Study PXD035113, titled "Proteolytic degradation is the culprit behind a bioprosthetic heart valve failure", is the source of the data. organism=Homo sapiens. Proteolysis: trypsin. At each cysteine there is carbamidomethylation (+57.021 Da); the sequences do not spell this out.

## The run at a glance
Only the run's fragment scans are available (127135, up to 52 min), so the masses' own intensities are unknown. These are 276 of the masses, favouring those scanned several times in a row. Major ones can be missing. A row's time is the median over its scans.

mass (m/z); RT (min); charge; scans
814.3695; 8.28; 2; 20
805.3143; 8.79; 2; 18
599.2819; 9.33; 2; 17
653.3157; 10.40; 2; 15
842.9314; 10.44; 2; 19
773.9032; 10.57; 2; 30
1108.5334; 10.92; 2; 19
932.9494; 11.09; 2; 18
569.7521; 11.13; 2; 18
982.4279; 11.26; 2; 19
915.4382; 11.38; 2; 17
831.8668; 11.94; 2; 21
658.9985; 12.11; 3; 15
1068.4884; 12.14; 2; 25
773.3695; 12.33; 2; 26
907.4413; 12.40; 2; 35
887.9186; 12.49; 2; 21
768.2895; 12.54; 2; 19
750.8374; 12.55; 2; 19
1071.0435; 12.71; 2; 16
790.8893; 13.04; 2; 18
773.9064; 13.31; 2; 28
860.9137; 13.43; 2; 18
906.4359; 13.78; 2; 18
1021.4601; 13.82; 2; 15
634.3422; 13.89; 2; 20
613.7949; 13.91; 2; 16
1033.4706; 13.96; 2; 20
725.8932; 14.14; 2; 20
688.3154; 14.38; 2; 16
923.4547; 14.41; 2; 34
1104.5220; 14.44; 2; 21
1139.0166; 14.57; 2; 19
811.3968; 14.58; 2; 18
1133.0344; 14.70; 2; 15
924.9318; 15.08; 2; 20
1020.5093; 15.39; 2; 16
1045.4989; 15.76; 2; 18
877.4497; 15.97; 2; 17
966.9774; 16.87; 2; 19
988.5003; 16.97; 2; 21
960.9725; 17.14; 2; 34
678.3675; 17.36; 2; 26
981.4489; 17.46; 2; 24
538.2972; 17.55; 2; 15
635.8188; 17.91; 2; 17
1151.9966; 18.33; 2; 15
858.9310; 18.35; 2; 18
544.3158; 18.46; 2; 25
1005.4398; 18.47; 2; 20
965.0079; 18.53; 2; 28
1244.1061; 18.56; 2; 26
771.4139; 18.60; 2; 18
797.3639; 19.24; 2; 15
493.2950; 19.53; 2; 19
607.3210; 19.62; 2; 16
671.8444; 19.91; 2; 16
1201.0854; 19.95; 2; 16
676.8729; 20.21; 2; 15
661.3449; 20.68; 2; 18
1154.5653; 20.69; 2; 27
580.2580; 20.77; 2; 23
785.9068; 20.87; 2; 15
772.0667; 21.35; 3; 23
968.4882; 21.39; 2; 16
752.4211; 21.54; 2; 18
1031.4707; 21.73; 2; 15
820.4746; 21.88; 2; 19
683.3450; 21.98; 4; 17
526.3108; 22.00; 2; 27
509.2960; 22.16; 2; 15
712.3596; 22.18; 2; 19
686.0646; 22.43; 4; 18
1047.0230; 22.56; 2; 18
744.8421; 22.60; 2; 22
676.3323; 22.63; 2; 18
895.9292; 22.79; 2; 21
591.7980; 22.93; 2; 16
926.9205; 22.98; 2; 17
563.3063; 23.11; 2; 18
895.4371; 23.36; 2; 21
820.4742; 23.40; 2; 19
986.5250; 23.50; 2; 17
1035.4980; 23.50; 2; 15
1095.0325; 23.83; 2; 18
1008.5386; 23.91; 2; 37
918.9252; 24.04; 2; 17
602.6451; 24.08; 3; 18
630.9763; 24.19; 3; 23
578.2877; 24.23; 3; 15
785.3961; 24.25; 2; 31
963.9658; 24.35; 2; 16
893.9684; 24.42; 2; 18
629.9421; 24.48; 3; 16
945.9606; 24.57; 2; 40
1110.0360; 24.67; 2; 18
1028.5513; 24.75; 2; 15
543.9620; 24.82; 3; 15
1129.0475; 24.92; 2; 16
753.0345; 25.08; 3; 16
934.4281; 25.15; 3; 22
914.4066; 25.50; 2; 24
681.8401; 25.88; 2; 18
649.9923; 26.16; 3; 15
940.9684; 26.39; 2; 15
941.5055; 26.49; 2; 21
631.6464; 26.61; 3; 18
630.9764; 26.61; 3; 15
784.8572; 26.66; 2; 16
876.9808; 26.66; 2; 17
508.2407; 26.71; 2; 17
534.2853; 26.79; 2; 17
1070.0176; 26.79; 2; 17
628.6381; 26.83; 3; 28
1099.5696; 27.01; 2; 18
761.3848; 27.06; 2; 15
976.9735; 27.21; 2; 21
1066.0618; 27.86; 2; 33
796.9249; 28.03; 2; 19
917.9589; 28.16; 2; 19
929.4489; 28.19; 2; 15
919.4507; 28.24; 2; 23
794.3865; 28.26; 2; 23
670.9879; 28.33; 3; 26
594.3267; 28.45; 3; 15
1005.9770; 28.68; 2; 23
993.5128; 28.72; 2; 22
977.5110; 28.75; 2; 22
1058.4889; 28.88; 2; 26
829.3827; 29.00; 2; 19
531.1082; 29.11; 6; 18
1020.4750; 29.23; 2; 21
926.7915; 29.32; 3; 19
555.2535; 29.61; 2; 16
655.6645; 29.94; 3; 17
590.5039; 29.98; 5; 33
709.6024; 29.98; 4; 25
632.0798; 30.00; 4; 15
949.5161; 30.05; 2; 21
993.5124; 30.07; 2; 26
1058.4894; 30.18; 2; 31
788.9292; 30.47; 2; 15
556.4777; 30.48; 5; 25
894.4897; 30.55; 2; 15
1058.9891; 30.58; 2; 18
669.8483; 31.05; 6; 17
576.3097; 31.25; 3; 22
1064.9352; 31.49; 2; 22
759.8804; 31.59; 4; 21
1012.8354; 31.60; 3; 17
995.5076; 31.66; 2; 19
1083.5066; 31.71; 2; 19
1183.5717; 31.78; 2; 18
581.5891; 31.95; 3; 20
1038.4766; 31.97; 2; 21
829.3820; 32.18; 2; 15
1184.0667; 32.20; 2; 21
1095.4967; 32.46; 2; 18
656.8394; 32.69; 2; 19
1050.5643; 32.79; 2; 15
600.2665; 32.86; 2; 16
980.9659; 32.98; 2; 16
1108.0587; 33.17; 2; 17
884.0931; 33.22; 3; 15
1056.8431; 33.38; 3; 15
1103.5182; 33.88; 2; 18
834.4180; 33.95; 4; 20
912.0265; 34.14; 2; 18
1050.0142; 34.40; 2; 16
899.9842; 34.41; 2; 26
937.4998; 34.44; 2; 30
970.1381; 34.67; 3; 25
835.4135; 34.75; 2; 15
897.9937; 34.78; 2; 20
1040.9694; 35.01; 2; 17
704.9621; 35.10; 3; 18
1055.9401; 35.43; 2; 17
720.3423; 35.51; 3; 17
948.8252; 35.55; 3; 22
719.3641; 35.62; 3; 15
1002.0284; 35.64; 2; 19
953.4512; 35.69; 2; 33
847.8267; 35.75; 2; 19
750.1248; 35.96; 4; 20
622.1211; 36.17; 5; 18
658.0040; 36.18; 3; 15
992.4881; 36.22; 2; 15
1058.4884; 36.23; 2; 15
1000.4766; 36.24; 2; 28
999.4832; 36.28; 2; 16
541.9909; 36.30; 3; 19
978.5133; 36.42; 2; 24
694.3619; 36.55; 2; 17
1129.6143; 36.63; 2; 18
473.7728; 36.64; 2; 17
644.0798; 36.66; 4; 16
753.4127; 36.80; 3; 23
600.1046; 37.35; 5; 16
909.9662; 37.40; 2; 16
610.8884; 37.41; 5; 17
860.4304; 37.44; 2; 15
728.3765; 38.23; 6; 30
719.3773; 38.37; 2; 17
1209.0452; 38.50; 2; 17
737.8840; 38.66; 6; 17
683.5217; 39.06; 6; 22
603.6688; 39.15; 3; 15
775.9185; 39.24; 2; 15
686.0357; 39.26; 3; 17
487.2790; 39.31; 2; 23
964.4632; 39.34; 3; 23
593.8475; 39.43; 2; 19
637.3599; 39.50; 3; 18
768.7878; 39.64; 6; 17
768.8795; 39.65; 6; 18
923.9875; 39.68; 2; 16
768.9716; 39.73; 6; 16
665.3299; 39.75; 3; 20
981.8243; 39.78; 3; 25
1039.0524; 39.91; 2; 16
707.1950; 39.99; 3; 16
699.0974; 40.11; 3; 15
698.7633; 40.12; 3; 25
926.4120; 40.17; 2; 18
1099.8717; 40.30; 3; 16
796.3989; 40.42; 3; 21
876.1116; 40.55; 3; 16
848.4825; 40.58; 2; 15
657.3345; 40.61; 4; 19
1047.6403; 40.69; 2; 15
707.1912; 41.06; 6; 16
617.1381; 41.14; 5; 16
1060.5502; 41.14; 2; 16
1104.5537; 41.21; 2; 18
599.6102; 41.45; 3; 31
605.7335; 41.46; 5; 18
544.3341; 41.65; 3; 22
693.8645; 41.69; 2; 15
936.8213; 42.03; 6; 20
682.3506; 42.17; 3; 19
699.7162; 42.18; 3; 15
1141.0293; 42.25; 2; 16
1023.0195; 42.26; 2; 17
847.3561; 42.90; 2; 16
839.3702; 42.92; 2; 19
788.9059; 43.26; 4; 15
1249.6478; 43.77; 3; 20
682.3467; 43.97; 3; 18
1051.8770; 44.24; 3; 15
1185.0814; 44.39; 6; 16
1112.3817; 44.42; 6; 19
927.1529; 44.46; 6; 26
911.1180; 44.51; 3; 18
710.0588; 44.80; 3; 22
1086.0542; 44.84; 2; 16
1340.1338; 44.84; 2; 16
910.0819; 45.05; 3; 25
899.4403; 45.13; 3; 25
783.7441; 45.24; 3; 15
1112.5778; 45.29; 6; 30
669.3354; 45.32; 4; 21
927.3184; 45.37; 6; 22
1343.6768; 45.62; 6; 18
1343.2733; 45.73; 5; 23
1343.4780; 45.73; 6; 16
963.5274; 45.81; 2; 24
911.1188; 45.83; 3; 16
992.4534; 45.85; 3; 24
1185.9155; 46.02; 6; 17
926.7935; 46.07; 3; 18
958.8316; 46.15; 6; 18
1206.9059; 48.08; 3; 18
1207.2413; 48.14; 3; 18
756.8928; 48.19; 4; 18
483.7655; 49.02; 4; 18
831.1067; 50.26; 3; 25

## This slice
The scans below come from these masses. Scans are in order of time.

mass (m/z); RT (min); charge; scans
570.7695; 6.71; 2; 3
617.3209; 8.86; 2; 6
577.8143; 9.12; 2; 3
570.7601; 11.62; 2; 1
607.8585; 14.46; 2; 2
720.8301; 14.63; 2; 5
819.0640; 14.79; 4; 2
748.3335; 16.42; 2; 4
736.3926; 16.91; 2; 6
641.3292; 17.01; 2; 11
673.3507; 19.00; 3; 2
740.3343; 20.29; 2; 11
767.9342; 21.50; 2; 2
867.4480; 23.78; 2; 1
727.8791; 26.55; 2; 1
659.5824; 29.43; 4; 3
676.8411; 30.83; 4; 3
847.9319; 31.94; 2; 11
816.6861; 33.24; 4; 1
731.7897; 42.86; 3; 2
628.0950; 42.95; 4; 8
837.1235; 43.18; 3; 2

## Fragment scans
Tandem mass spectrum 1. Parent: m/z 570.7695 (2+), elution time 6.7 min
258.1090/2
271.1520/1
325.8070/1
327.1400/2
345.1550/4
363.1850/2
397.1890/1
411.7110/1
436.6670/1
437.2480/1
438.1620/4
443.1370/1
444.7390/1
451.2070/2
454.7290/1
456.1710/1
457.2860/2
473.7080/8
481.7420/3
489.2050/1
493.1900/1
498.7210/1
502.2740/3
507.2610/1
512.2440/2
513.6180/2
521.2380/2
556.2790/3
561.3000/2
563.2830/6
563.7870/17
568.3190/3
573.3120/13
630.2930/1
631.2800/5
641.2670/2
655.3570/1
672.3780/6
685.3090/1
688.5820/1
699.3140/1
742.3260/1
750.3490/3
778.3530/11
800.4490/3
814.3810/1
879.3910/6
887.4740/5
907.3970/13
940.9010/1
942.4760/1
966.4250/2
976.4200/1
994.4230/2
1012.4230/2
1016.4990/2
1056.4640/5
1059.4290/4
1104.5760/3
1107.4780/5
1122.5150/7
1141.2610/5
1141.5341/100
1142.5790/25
Sequences that fit: {"NRGDSTFESK": 0.65, "something unlisted": 0.35}
Assignments:
  271.15 b2
  363.19 y3
  489.21 b9-NH3²⁺
  631.28 b6
  750.35 a7
  778.35 b7
  879.39 a8
  907.40 b8
  966.43 a9
  976.42 b9-H2O
  994.42 b9

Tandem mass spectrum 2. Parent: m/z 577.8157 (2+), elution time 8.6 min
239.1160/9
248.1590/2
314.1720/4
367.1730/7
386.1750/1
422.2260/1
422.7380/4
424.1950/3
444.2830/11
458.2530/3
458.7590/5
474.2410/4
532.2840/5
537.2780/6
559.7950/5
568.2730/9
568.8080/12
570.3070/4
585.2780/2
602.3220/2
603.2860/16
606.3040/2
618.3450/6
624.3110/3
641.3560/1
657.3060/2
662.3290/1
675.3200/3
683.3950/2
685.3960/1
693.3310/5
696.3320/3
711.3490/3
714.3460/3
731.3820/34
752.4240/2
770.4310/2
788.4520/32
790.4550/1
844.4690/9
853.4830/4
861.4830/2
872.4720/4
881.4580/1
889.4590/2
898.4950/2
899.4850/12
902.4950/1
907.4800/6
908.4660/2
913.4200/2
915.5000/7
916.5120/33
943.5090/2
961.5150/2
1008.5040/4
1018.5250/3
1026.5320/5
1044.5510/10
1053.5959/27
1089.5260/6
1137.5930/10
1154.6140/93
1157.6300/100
Sequences that fit: {"THQGLSSPVTK": 0.90}
Assignments:
  239.12 b2
  248.16 y2
  367.17 b3
  424.20 b4
  444.28 y4
  458.76 y9²⁺
  537.28 b5
  568.81 precursor-H2O²⁺
  606.30 b6-H2O
  618.35 y6
  624.31 b6
  693.33 b7-H2O
  711.35 b7
  788.45 y8
  889.46 b9-H2O
  898.50 y9-H2O
  899.49 y9-NH3
  916.51 y9
  1008.50 b10
  1154.61 precursor

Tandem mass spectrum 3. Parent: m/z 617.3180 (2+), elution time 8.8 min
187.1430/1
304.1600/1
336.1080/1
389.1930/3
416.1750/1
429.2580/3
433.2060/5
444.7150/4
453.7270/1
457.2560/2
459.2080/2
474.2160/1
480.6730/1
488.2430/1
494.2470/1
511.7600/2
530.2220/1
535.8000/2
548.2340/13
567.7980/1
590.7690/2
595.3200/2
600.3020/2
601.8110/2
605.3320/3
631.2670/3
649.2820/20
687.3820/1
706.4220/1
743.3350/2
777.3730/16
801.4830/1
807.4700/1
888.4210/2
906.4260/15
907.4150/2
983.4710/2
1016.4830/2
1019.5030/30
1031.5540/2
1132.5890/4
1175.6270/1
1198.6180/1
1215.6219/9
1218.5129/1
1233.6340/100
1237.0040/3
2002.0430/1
Sequences that fit: {"TLIEKTN[Deamidated]EER": 0.99}
Assignments:
  187.14 a2
  304.16 y2
  389.19 y6²⁺
  416.18 y3-NH3
  433.21 y3
  530.22 y4-H2O
  548.23 y4
  631.27 y5-H2O
  649.28 y5
  777.37 y6
  906.43 y7
  1019.50 y8
  1132.59 y9
  1233.63 precursor

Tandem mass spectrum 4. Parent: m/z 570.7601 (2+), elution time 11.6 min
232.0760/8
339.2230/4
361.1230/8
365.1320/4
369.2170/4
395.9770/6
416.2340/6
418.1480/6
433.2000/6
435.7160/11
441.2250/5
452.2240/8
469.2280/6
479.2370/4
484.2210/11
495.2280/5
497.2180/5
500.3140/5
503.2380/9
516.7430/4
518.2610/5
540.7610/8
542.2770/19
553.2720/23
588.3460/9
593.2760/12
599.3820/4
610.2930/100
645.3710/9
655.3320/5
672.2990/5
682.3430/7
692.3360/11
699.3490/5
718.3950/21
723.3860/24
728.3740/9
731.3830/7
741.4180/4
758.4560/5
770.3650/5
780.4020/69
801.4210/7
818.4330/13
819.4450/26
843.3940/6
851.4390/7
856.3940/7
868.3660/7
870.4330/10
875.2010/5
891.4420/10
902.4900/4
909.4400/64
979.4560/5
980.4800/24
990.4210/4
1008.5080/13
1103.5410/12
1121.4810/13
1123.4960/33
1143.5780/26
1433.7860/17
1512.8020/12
Sequences that fit: {"CAEGLGTNYR": 0.99}
Assignments:
  232.08 b2
  361.12 b3
  452.22 y3
  553.27 y4
  593.28 y5-NH3
  610.29 y5
  723.39 y6
  780.40 y7
  891.44 y8-H2O
  909.44 y8
  980.48 y9

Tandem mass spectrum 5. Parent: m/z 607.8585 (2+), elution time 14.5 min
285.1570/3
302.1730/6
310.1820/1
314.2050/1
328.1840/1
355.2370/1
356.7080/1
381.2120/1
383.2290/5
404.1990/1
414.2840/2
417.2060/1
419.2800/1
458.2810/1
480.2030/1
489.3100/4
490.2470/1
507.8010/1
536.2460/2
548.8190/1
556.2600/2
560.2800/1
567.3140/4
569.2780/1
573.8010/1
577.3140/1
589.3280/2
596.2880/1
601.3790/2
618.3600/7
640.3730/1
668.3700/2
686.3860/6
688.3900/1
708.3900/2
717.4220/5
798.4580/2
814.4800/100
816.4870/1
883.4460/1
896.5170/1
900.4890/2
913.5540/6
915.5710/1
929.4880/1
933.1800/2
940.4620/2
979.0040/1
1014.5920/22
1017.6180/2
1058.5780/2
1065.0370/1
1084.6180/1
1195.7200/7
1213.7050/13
Sequences that fit: {"TVTVPVEVSRK": 0.99}
Assignments:
  302.17 b3
  383.23 b4-H2O
  489.31 y4
  507.80 y9²⁺
  548.82 y10-NH3²⁺
  618.36 y5
  668.37 internal PVEVSR
  708.39 b7-H2O
  717.42 y6
  814.48 y7
  896.52 y8-NH3
  913.55 y8
  1014.59 y9

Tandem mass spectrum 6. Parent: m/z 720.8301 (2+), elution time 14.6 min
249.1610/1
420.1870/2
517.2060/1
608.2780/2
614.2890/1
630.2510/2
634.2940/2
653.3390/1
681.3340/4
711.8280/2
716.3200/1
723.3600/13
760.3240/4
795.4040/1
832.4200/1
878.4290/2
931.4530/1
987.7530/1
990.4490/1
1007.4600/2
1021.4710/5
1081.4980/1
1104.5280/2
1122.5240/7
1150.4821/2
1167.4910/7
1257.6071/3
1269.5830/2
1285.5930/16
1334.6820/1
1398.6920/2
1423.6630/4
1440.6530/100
Sequences that fit: {"FFTREPQDTYH": 0.75, "something unlisted": 0.25}
Assignments:
  420.19 y3
  517.21 y4-H2O
  634.29 b10-H2O²⁺
  653.34 a5
  681.33 b5
  711.83 precursor-H2O²⁺
  760.32 y6
  1021.47 b8
  1122.52 b9
  1285.59 b10
  1440.65 precursor

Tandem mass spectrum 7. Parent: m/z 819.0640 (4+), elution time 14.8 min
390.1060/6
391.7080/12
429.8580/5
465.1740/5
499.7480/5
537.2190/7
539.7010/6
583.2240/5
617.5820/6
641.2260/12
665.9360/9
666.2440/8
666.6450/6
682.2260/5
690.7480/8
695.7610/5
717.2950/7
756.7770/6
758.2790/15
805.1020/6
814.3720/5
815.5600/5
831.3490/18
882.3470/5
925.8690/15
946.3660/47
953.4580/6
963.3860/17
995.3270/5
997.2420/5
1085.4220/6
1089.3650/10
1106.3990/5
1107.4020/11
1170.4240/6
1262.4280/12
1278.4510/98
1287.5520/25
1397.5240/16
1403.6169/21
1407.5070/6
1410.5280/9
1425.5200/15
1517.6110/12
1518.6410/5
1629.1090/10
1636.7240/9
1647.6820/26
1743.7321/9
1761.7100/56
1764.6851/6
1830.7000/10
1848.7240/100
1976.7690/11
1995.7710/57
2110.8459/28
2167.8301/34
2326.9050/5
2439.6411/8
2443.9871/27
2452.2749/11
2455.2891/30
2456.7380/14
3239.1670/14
Sequences that fit: {"LRCN[Deamidated]GDNDCGDFSDEDDCESEPRPPCR": 0.80, "something unlisted": 0.20}
Assignments:
  390.11 internal NDC
  391.71 y6²⁺
  429.86 y10³⁺
  465.17 b8-NH3²⁺
  499.75 y8²⁺
  665.94 y16³⁺
  717.30 b6
  756.78 b13²⁺
  831.35 b7
  946.37 b8
  1089.37 b9-NH3
  1106.40 b9
  1278.45 b11
  1287.55 y10
  1397.52 a12
  1407.51 b12-H2O
  1425.52 b12
  1517.61 y12
  1761.71 y14
  1830.70 y15-H2O
  1848.72 y15
  1995.77 y16
  2110.85 y17
  2167.83 y18

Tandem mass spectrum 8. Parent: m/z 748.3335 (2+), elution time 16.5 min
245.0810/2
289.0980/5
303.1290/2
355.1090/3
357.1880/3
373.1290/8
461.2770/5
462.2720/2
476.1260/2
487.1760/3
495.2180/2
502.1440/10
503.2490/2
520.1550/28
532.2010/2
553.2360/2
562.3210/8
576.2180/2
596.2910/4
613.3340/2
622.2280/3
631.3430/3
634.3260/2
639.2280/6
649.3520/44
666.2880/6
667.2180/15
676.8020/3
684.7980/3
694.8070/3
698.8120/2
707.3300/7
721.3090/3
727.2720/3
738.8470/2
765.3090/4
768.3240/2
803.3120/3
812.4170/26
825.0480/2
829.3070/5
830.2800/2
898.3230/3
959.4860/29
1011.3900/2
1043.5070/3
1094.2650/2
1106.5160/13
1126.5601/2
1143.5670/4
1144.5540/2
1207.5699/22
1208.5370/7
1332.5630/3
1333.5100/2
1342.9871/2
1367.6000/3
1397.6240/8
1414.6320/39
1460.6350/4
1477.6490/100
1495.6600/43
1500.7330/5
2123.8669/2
Sequences that fit: {"QCTM[Oxidation]FYSTSNIK": 0.99}
Assignments:
  289.10 b2
  303.13 internal TSN
  461.28 y4
  520.16 b4-NH3
  562.32 y5
  631.34 y6-H2O
  649.35 y6
  667.22 b5-NH3
  812.42 y7
  829.31 b6-H2O
  830.28 b6-NH3
  959.49 y8
  1106.52 y9
  1143.57 y10-CH4SO
  1207.57 y10
  1367.60 y11
  1495.66 precursor

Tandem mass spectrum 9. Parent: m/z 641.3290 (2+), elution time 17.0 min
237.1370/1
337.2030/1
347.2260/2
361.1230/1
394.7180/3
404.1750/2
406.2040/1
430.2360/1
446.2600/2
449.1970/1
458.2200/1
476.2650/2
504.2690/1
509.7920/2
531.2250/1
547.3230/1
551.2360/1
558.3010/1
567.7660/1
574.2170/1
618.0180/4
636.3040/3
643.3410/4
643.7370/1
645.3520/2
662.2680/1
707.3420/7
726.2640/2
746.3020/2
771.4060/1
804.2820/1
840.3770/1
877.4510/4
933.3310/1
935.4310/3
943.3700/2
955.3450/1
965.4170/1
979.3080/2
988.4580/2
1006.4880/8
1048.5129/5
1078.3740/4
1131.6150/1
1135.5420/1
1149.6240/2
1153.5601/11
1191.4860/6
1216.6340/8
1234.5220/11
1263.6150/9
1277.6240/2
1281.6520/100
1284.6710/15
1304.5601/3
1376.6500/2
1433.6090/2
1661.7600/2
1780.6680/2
Sequences that fit: {"KFEGIACEISK": 0.99}
Assignments:
  347.23 y3
  476.27 y4
  558.30 b5-NH3
  636.30 y5
  707.34 y6
  877.45 y8
  935.43 b8
  1006.49 y9
  1048.51 b9
  1135.54 b10
  1153.56 y10
  1281.65 precursor

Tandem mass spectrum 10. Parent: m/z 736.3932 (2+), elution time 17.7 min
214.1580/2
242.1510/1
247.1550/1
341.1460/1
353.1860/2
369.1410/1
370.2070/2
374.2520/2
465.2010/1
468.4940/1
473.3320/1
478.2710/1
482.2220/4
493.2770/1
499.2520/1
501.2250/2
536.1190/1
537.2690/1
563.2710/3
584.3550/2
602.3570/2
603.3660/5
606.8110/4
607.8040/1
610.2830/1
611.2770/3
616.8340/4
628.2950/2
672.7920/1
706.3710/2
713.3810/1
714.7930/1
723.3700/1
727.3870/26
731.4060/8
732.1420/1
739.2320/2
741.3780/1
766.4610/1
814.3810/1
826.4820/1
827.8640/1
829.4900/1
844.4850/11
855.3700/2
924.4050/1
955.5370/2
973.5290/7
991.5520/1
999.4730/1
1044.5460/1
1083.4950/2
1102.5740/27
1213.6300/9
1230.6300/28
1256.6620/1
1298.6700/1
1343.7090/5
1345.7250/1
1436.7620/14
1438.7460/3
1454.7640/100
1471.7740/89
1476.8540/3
Sequences that fit: {"QLQEELEEVKAR": 0.99}
Assignments:
  214.16 a2
  242.15 b2
  353.19 b3-NH3
  370.21 b3
  374.25 y3
  478.27 y8-H2O²⁺
  482.22 b4-NH3
  499.25 b4
  584.36 y5-H2O
  602.36 y5
  606.81 y10-H2O²⁺
  610.28 b5-H2O
  611.28 b5-NH3
  628.30 b5
  713.38 a6
  723.37 b6-H2O
  727.39 precursor-H2O²⁺
  731.41 y6
  741.38 b6
  826.48 y7-H2O
  844.49 y7
  973.53 y8
  999.47 b8
  1102.57 y9
  1230.63 y10
  1343.71 y11
  1471.77 precursor

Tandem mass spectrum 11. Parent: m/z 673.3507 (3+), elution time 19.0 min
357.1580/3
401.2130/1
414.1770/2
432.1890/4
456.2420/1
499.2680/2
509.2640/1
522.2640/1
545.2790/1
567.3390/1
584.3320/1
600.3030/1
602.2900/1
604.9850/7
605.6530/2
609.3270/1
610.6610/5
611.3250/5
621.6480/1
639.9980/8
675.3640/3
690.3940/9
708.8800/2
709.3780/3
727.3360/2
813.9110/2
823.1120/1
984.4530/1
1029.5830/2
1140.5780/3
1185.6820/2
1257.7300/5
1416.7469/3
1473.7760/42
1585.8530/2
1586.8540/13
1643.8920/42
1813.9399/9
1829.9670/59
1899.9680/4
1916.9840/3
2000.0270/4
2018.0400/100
Sequences that fit: {"TSWGLGCARPNKPGVYVR": 0.99}
Assignments:
  357.16 b3-H2O
  414.18 b4-H2O
  432.19 b4
  545.28 b5
  602.29 b6
  610.66 y16³⁺
  690.39 y6
  708.88 y12²⁺
  1029.58 y9
  1185.68 y10
  1416.75 y12
  1473.78 y13
  1586.85 y14
  1643.89 y15
  1829.97 y16
  1899.97 y17-NH3
  1916.98 y17
  2018.04 precursor

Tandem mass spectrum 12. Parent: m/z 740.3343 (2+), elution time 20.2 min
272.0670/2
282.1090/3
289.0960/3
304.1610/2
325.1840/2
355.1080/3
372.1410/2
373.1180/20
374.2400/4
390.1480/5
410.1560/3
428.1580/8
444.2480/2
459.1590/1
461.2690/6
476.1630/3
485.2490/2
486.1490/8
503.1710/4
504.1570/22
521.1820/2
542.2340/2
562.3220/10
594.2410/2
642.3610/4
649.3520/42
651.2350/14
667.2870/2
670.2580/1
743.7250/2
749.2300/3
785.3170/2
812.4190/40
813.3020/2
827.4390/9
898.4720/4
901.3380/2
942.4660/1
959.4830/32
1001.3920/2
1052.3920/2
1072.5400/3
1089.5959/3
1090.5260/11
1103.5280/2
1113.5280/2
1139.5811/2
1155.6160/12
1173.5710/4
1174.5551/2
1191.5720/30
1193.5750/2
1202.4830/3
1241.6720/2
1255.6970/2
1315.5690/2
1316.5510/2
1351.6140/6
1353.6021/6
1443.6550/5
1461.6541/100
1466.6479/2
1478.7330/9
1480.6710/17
Compared with scan 8, the neutral mass is about 16.00 Da lighter. The peaks in common include scan 8's b2, y4, y5, y6, y7 and y8. Shifted by that mass: that scan's y9 to 1090.53, y10 to 1191.57, y11 to 1351.61.
Sequences that fit: {"QCTMFYSTSNIK": 0.99}
Assignments:
  272.07 b2-NH3
  289.10 b2
  325.18 y6²⁺
  372.14 b3-H2O
  373.12 b3-NH3
  374.24 y3
  390.15 b3
  444.25 y4-NH3
  461.27 y4
  503.17 b4-H2O
  504.16 b4-NH3
  521.18 b4
  562.32 y5
  649.35 y6
  651.24 b5-NH3
  667.29 y11-H2O²⁺
  812.42 y7
  813.30 b6-H2O
  901.34 b7-NH3
  942.47 y8-NH3
  959.48 y8
  1001.39 b8-H2O
  1090.53 y9
  1173.57 y10-H2O
  1174.56 y10-NH3
  1191.57 y10
  1202.48 b10-H2O
  1315.57 b11-H2O
  1316.55 b11-NH3
  1351.61 y11

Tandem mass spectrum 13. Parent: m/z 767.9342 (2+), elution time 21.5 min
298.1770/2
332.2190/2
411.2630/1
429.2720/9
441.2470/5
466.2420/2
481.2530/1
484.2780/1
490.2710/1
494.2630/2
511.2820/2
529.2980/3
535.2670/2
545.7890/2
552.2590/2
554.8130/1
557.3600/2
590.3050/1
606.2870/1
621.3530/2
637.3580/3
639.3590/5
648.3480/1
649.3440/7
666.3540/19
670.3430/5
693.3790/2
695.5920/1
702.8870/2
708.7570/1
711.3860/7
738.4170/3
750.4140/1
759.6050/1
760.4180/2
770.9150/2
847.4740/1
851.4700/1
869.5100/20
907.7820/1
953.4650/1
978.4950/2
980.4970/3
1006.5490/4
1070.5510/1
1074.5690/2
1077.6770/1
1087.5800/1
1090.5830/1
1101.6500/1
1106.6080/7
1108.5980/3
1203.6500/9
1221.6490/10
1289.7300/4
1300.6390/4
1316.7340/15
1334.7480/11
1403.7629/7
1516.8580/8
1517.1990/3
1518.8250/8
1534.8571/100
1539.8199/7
Sequences that fit: {"LSINTHPSQKPLSI": 0.99}
Assignments:
  298.18 internal PLS
  332.22 y3
  411.26 y4-H2O
  429.27 y4
  441.25 internal PSQK
  466.24 internal INTH
  511.28 b5-H2O
  529.30 b5
  545.79 y10-NH3²⁺
  557.36 y5
  648.35 b6-H2O
  666.35 b6
  693.38 b13-H2O²⁺
  702.89 y13-NH3²⁺
  711.39 y13²⁺
  869.51 y8
  978.50 b9
  1006.55 y9
  1090.58 y10-NH3
  1106.61 b10
  1203.65 b11
  1221.65 y11
  1316.73 b12
  1334.75 y12
  1403.76 b13
  1534.86 precursor

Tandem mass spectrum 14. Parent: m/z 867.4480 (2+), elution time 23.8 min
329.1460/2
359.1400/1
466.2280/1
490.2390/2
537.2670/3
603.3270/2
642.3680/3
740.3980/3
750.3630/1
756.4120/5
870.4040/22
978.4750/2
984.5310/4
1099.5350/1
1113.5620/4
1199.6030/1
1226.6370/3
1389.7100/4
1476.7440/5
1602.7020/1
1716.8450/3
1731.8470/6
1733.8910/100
Sequences that fit: {"SGLSYLELDNPAGNKR": 0.90}
Assignments:
  642.37 y6
  750.36 b7
  756.41 y7
  978.48 b9
  1113.56 y10
  1226.64 y11
  1389.71 y12
  1476.74 y13

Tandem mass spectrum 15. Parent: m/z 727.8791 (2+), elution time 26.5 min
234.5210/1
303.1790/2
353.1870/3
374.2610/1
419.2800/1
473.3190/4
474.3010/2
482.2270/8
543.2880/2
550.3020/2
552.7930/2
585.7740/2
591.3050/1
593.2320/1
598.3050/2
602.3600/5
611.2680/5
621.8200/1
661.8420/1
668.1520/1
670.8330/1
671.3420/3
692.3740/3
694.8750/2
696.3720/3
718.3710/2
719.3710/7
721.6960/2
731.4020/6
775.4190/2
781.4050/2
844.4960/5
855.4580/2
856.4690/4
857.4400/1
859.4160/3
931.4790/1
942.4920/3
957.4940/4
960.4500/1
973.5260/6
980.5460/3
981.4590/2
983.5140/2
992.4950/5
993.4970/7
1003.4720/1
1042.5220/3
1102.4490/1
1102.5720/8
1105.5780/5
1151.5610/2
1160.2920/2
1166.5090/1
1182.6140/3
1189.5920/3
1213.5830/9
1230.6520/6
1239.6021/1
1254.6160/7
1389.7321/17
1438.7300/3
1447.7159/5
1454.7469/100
Against scan 10, the neutral mass is about 17.03 Da lighter. Shared peaks include that scan's y5, y6, y7, y8, y9 and y10. Shifted by that mass: that scan's b3 to 353.19, b4 to 482.23, b5 to 611.27.
Sequences that fit: {"[Gln->pyro-Glu]-QLQEELEEVKAR": 0.99}
Assignments:
  353.19 b3
  473.32 y4
  482.23 b4
  543.29 y9-NH3²⁺
  602.36 y5
  611.27 b5
  719.37 precursor-NH3²⁺
  731.40 y6
  844.50 y7
  973.53 y8
  1102.57 y9
  1213.58 y10-NH3
  1230.65 y10
  1454.75 precursor

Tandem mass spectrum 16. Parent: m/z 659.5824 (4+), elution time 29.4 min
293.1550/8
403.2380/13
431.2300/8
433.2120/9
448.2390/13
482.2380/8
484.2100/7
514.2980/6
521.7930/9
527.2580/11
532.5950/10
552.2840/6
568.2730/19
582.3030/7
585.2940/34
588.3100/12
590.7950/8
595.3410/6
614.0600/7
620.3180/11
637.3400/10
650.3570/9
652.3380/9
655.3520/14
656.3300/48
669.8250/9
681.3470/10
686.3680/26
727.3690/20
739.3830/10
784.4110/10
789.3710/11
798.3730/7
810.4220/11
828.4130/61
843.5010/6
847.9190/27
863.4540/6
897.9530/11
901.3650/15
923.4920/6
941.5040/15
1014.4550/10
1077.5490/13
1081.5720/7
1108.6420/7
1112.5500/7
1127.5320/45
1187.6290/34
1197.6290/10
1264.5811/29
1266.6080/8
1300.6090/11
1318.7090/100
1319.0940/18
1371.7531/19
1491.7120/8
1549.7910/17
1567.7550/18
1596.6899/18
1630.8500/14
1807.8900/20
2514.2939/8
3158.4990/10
Sequences that fit: {"PGSHFCGGTLIHPSFVLTAAHCLR": 0.99}
Assignments:
  293.16 y4²⁺
  431.23 internal PSFV
  448.24 y3
  532.60 b15³⁺
  568.27 y4-NH3
  585.29 y4
  656.33 y5
  686.37 y12²⁺
  727.37 y6
  789.37 b15-H2O²⁺
  798.37 b15²⁺
  828.41 y7
  847.92 b16²⁺
  901.37 b9
  923.49 y8-H2O
  941.50 y8
  1014.46 b10
  1127.53 b11
  1187.63 y10
  1264.58 b12
  1807.89 b17

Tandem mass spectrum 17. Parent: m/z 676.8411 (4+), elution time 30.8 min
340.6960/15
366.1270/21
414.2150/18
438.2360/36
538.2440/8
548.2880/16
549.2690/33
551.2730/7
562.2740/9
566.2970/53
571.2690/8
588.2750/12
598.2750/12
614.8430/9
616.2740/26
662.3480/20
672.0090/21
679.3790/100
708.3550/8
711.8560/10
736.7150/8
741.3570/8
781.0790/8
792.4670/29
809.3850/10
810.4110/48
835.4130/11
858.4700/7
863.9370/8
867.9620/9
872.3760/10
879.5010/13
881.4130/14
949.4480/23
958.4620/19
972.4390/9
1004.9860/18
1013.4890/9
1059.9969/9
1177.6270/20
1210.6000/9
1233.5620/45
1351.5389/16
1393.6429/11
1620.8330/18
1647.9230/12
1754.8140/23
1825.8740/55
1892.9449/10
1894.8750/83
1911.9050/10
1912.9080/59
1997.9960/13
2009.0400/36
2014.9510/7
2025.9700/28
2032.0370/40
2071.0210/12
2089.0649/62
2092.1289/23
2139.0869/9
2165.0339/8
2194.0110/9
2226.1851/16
Sequences that fit: {"SDYIHPVCLPDRETAASLLQAGYK": 0.90}
Assignments:
  366.13 b3
  414.22 internal YIH
  438.24 y4
  549.27 y5-NH3
  566.30 y5
  588.28 a5
  616.27 b5
  662.35 y6-NH3
  679.38 y6
  792.47 y7
  810.41 y15²⁺
  879.50 y8
  972.44 b8
  1004.99 b18-NH3²⁺
  1013.49 b18²⁺
  1754.81 b15
  1825.87 b16
  1892.94 y17
  1894.88 b17-H2O
  1912.91 b17
  2025.97 b18
  2089.06 y19
  2139.09 b19

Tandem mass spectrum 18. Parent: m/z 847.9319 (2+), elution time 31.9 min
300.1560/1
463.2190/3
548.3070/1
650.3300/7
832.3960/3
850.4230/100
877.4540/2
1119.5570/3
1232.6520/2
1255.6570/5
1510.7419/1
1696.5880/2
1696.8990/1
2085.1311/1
Sequences that fit: {"AIDYINQNLPWGYK": 0.90}
Assignments:
  300.16 b3
  463.22 b4
  650.33 y5
  877.45 y7
  1119.56 y9
  1232.65 y10
  1510.74 y12

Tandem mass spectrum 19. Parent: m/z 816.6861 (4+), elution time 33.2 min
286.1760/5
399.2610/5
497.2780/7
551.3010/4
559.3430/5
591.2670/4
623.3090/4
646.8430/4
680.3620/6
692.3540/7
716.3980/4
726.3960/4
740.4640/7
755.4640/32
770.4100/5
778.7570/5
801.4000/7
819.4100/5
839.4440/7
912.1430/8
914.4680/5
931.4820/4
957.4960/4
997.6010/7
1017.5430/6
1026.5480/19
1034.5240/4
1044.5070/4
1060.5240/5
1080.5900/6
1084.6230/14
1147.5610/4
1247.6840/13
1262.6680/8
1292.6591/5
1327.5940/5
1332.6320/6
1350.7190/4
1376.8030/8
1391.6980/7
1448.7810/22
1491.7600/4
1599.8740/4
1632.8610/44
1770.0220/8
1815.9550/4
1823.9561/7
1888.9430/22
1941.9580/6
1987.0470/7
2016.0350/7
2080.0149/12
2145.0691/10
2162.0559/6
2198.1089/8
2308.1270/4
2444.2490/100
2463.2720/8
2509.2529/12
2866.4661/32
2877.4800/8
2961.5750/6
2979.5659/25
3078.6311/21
Sequences that fit: {"SVVLMSHLGRPDGVPMPDKYSLEPVAVELK": 0.90}
Assignments:
  286.18 b3
  399.26 b4
  559.34 y5
  646.84 b12²⁺
  755.46 y7
  912.14 y25³⁺
  997.60 y9
  1026.55 y28³⁺
  1080.59 b10
  1084.62 y10
  1247.68 y11
  1292.66 b12
  1448.78 b14
  1815.96 y16
  1888.94 b18
  2162.06 b20-H2O
  2509.25 b23

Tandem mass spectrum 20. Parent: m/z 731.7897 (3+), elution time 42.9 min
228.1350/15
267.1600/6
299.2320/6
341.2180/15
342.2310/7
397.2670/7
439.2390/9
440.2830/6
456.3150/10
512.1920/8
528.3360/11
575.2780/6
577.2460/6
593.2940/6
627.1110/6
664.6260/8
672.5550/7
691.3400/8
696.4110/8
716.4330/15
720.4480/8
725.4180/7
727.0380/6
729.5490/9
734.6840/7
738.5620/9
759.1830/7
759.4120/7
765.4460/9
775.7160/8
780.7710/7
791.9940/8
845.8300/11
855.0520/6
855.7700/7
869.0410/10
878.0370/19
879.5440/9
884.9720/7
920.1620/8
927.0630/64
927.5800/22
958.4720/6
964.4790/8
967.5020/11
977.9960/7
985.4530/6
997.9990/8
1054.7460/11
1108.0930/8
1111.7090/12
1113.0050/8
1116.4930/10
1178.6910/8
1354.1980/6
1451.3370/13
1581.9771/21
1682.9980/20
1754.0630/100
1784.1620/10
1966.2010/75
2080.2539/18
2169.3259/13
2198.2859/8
Sequences that fit: {"LNLVATPLFLKPGIPYPIKV": 0.90}
Assignments:
  228.14 b2
  341.22 b3
  440.28 b4
  456.32 y4
  716.43 y6
  927.06 y17²⁺
  1111.71 y10
  1581.98 y14
  1683.00 y15
  1754.06 y16
  1966.20 y18
  2080.25 y19

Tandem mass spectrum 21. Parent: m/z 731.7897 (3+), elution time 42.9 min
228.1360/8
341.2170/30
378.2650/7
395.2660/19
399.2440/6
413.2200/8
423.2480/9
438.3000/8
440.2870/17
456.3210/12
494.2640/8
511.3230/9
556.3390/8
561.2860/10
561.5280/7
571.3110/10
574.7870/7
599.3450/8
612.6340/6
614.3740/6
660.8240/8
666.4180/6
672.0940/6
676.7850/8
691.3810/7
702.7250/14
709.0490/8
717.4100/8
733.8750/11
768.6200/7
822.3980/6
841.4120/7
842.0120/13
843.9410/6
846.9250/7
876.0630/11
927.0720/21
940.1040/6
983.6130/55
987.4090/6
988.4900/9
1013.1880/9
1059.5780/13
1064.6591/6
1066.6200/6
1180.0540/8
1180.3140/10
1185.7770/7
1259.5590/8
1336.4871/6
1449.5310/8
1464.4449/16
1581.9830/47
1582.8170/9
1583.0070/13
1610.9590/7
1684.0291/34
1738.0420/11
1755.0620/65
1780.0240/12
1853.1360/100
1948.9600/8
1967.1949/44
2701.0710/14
Same precursor as scan 20 and at about the same time. Shared peaks include that scan's b2, b3, b4, y4, y14 and y17²⁺.
Sequences that fit: {"LNLVATPLFLKPGIPYPIKV": 0.80, "something unlisted": 0.20}
Assignments:
  228.14 b2
  341.22 b3
  440.29 b4
  456.32 y4
  511.32 b5
  556.34 y10²⁺
  842.01 y15²⁺
  927.07 y17²⁺
  983.61 y18²⁺
  1064.66 b10-H2O
  1581.98 y14
  1738.04 b16
  1853.14 y17

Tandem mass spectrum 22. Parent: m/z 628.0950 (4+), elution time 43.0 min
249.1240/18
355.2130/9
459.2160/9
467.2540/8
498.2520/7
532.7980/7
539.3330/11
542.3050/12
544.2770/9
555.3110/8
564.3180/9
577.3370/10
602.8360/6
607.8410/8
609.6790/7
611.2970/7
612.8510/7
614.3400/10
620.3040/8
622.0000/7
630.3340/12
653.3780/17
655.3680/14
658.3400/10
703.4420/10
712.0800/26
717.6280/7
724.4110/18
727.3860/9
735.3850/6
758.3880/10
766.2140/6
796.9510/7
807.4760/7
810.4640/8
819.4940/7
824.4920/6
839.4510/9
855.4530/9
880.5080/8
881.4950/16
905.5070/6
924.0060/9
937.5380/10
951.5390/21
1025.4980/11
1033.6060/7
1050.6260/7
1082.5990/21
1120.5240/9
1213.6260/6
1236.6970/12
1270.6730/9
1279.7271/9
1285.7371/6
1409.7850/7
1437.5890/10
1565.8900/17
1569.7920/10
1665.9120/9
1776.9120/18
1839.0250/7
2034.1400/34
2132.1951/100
Sequences that fit: {"EFTPPVQAAYQKVVAGVANALAHK": 0.90}
Assignments:
  249.12 a2
  355.21 y3
  539.33 y5
  564.32 internal PPVQAA
  653.38 y6
  724.41 y7
  880.51 y9
  951.54 y10
  1050.63 y11
  1839.03 y18
  2132.20 y21

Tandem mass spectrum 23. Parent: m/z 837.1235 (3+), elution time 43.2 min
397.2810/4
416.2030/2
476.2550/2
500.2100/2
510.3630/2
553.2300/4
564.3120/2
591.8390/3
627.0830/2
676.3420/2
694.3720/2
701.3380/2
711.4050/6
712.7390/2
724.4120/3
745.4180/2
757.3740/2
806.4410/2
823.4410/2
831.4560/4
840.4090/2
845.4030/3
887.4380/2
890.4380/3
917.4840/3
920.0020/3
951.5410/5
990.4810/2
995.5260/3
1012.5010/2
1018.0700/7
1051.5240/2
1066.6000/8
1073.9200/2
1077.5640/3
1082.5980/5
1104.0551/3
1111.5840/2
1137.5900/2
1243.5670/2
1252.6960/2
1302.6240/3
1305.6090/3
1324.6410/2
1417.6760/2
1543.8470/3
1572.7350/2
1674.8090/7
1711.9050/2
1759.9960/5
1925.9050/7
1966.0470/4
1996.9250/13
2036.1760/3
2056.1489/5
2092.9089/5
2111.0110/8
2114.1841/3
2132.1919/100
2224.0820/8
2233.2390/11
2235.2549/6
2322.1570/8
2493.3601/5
The same neutral mass as scan 22, at another charge and at about the same time. Recurring here: that scan's y7, y10 and y21.
Sequences that fit: {"EFTPPVQAAYQKVVAGVANALAHK": 0.90}
Assignments:
  564.31 internal PPVQAA
  711.41 y21³⁺
  724.41 y7
  806.44 y8-NH3
  831.46 precursor-NH3³⁺
  920.00 y18²⁺
  951.54 y10
  1018.07 y20²⁺
  1066.60 y21²⁺
  2132.19 y21
  2233.24 y22

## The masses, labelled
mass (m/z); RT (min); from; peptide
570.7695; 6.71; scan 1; NRGDSTFESK (uncertain)
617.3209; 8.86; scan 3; TLIEKTN[Deamidated]EER
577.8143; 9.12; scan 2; THQGLSSPVTK
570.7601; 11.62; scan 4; CAEGLGTNYR
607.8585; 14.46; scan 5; TVTVPVEVSRK
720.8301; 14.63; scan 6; FFTREPQDTYH (uncertain)
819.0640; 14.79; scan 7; LRCN[Deamidated]GDNDCGDFSDEDDCESEPRPPCR (uncertain)
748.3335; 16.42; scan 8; QCTM[Oxidation]FYSTSNIK
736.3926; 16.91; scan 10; QLQEELEEVKAR
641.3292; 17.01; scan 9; KFEGIACEISK
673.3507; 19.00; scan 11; TSWGLGCARPNKPGVYVR
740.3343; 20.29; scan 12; QCTMFYSTSNIK
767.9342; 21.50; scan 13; LSINTHPSQKPLSI
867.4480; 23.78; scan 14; SGLSYLELDNPAGNKR
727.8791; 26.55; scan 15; [Gln->pyro-Glu]-QLQEELEEVKAR
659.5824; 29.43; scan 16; PGSHFCGGTLIHPSFVLTAAHCLR
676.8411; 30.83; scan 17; SDYIHPVCLPDRETAASLLQAGYK
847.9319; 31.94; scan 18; AIDYINQNLPWGYK
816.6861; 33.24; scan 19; SVVLMSHLGRPDGVPMPDKYSLEPVAVELK
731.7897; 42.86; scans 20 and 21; LNLVATPLFLKPGIPYPIKV
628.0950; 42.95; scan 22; EFTPPVQAAYQKVVAGVANALAHK
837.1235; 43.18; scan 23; EFTPPVQAAYQKVVAGVANALAHK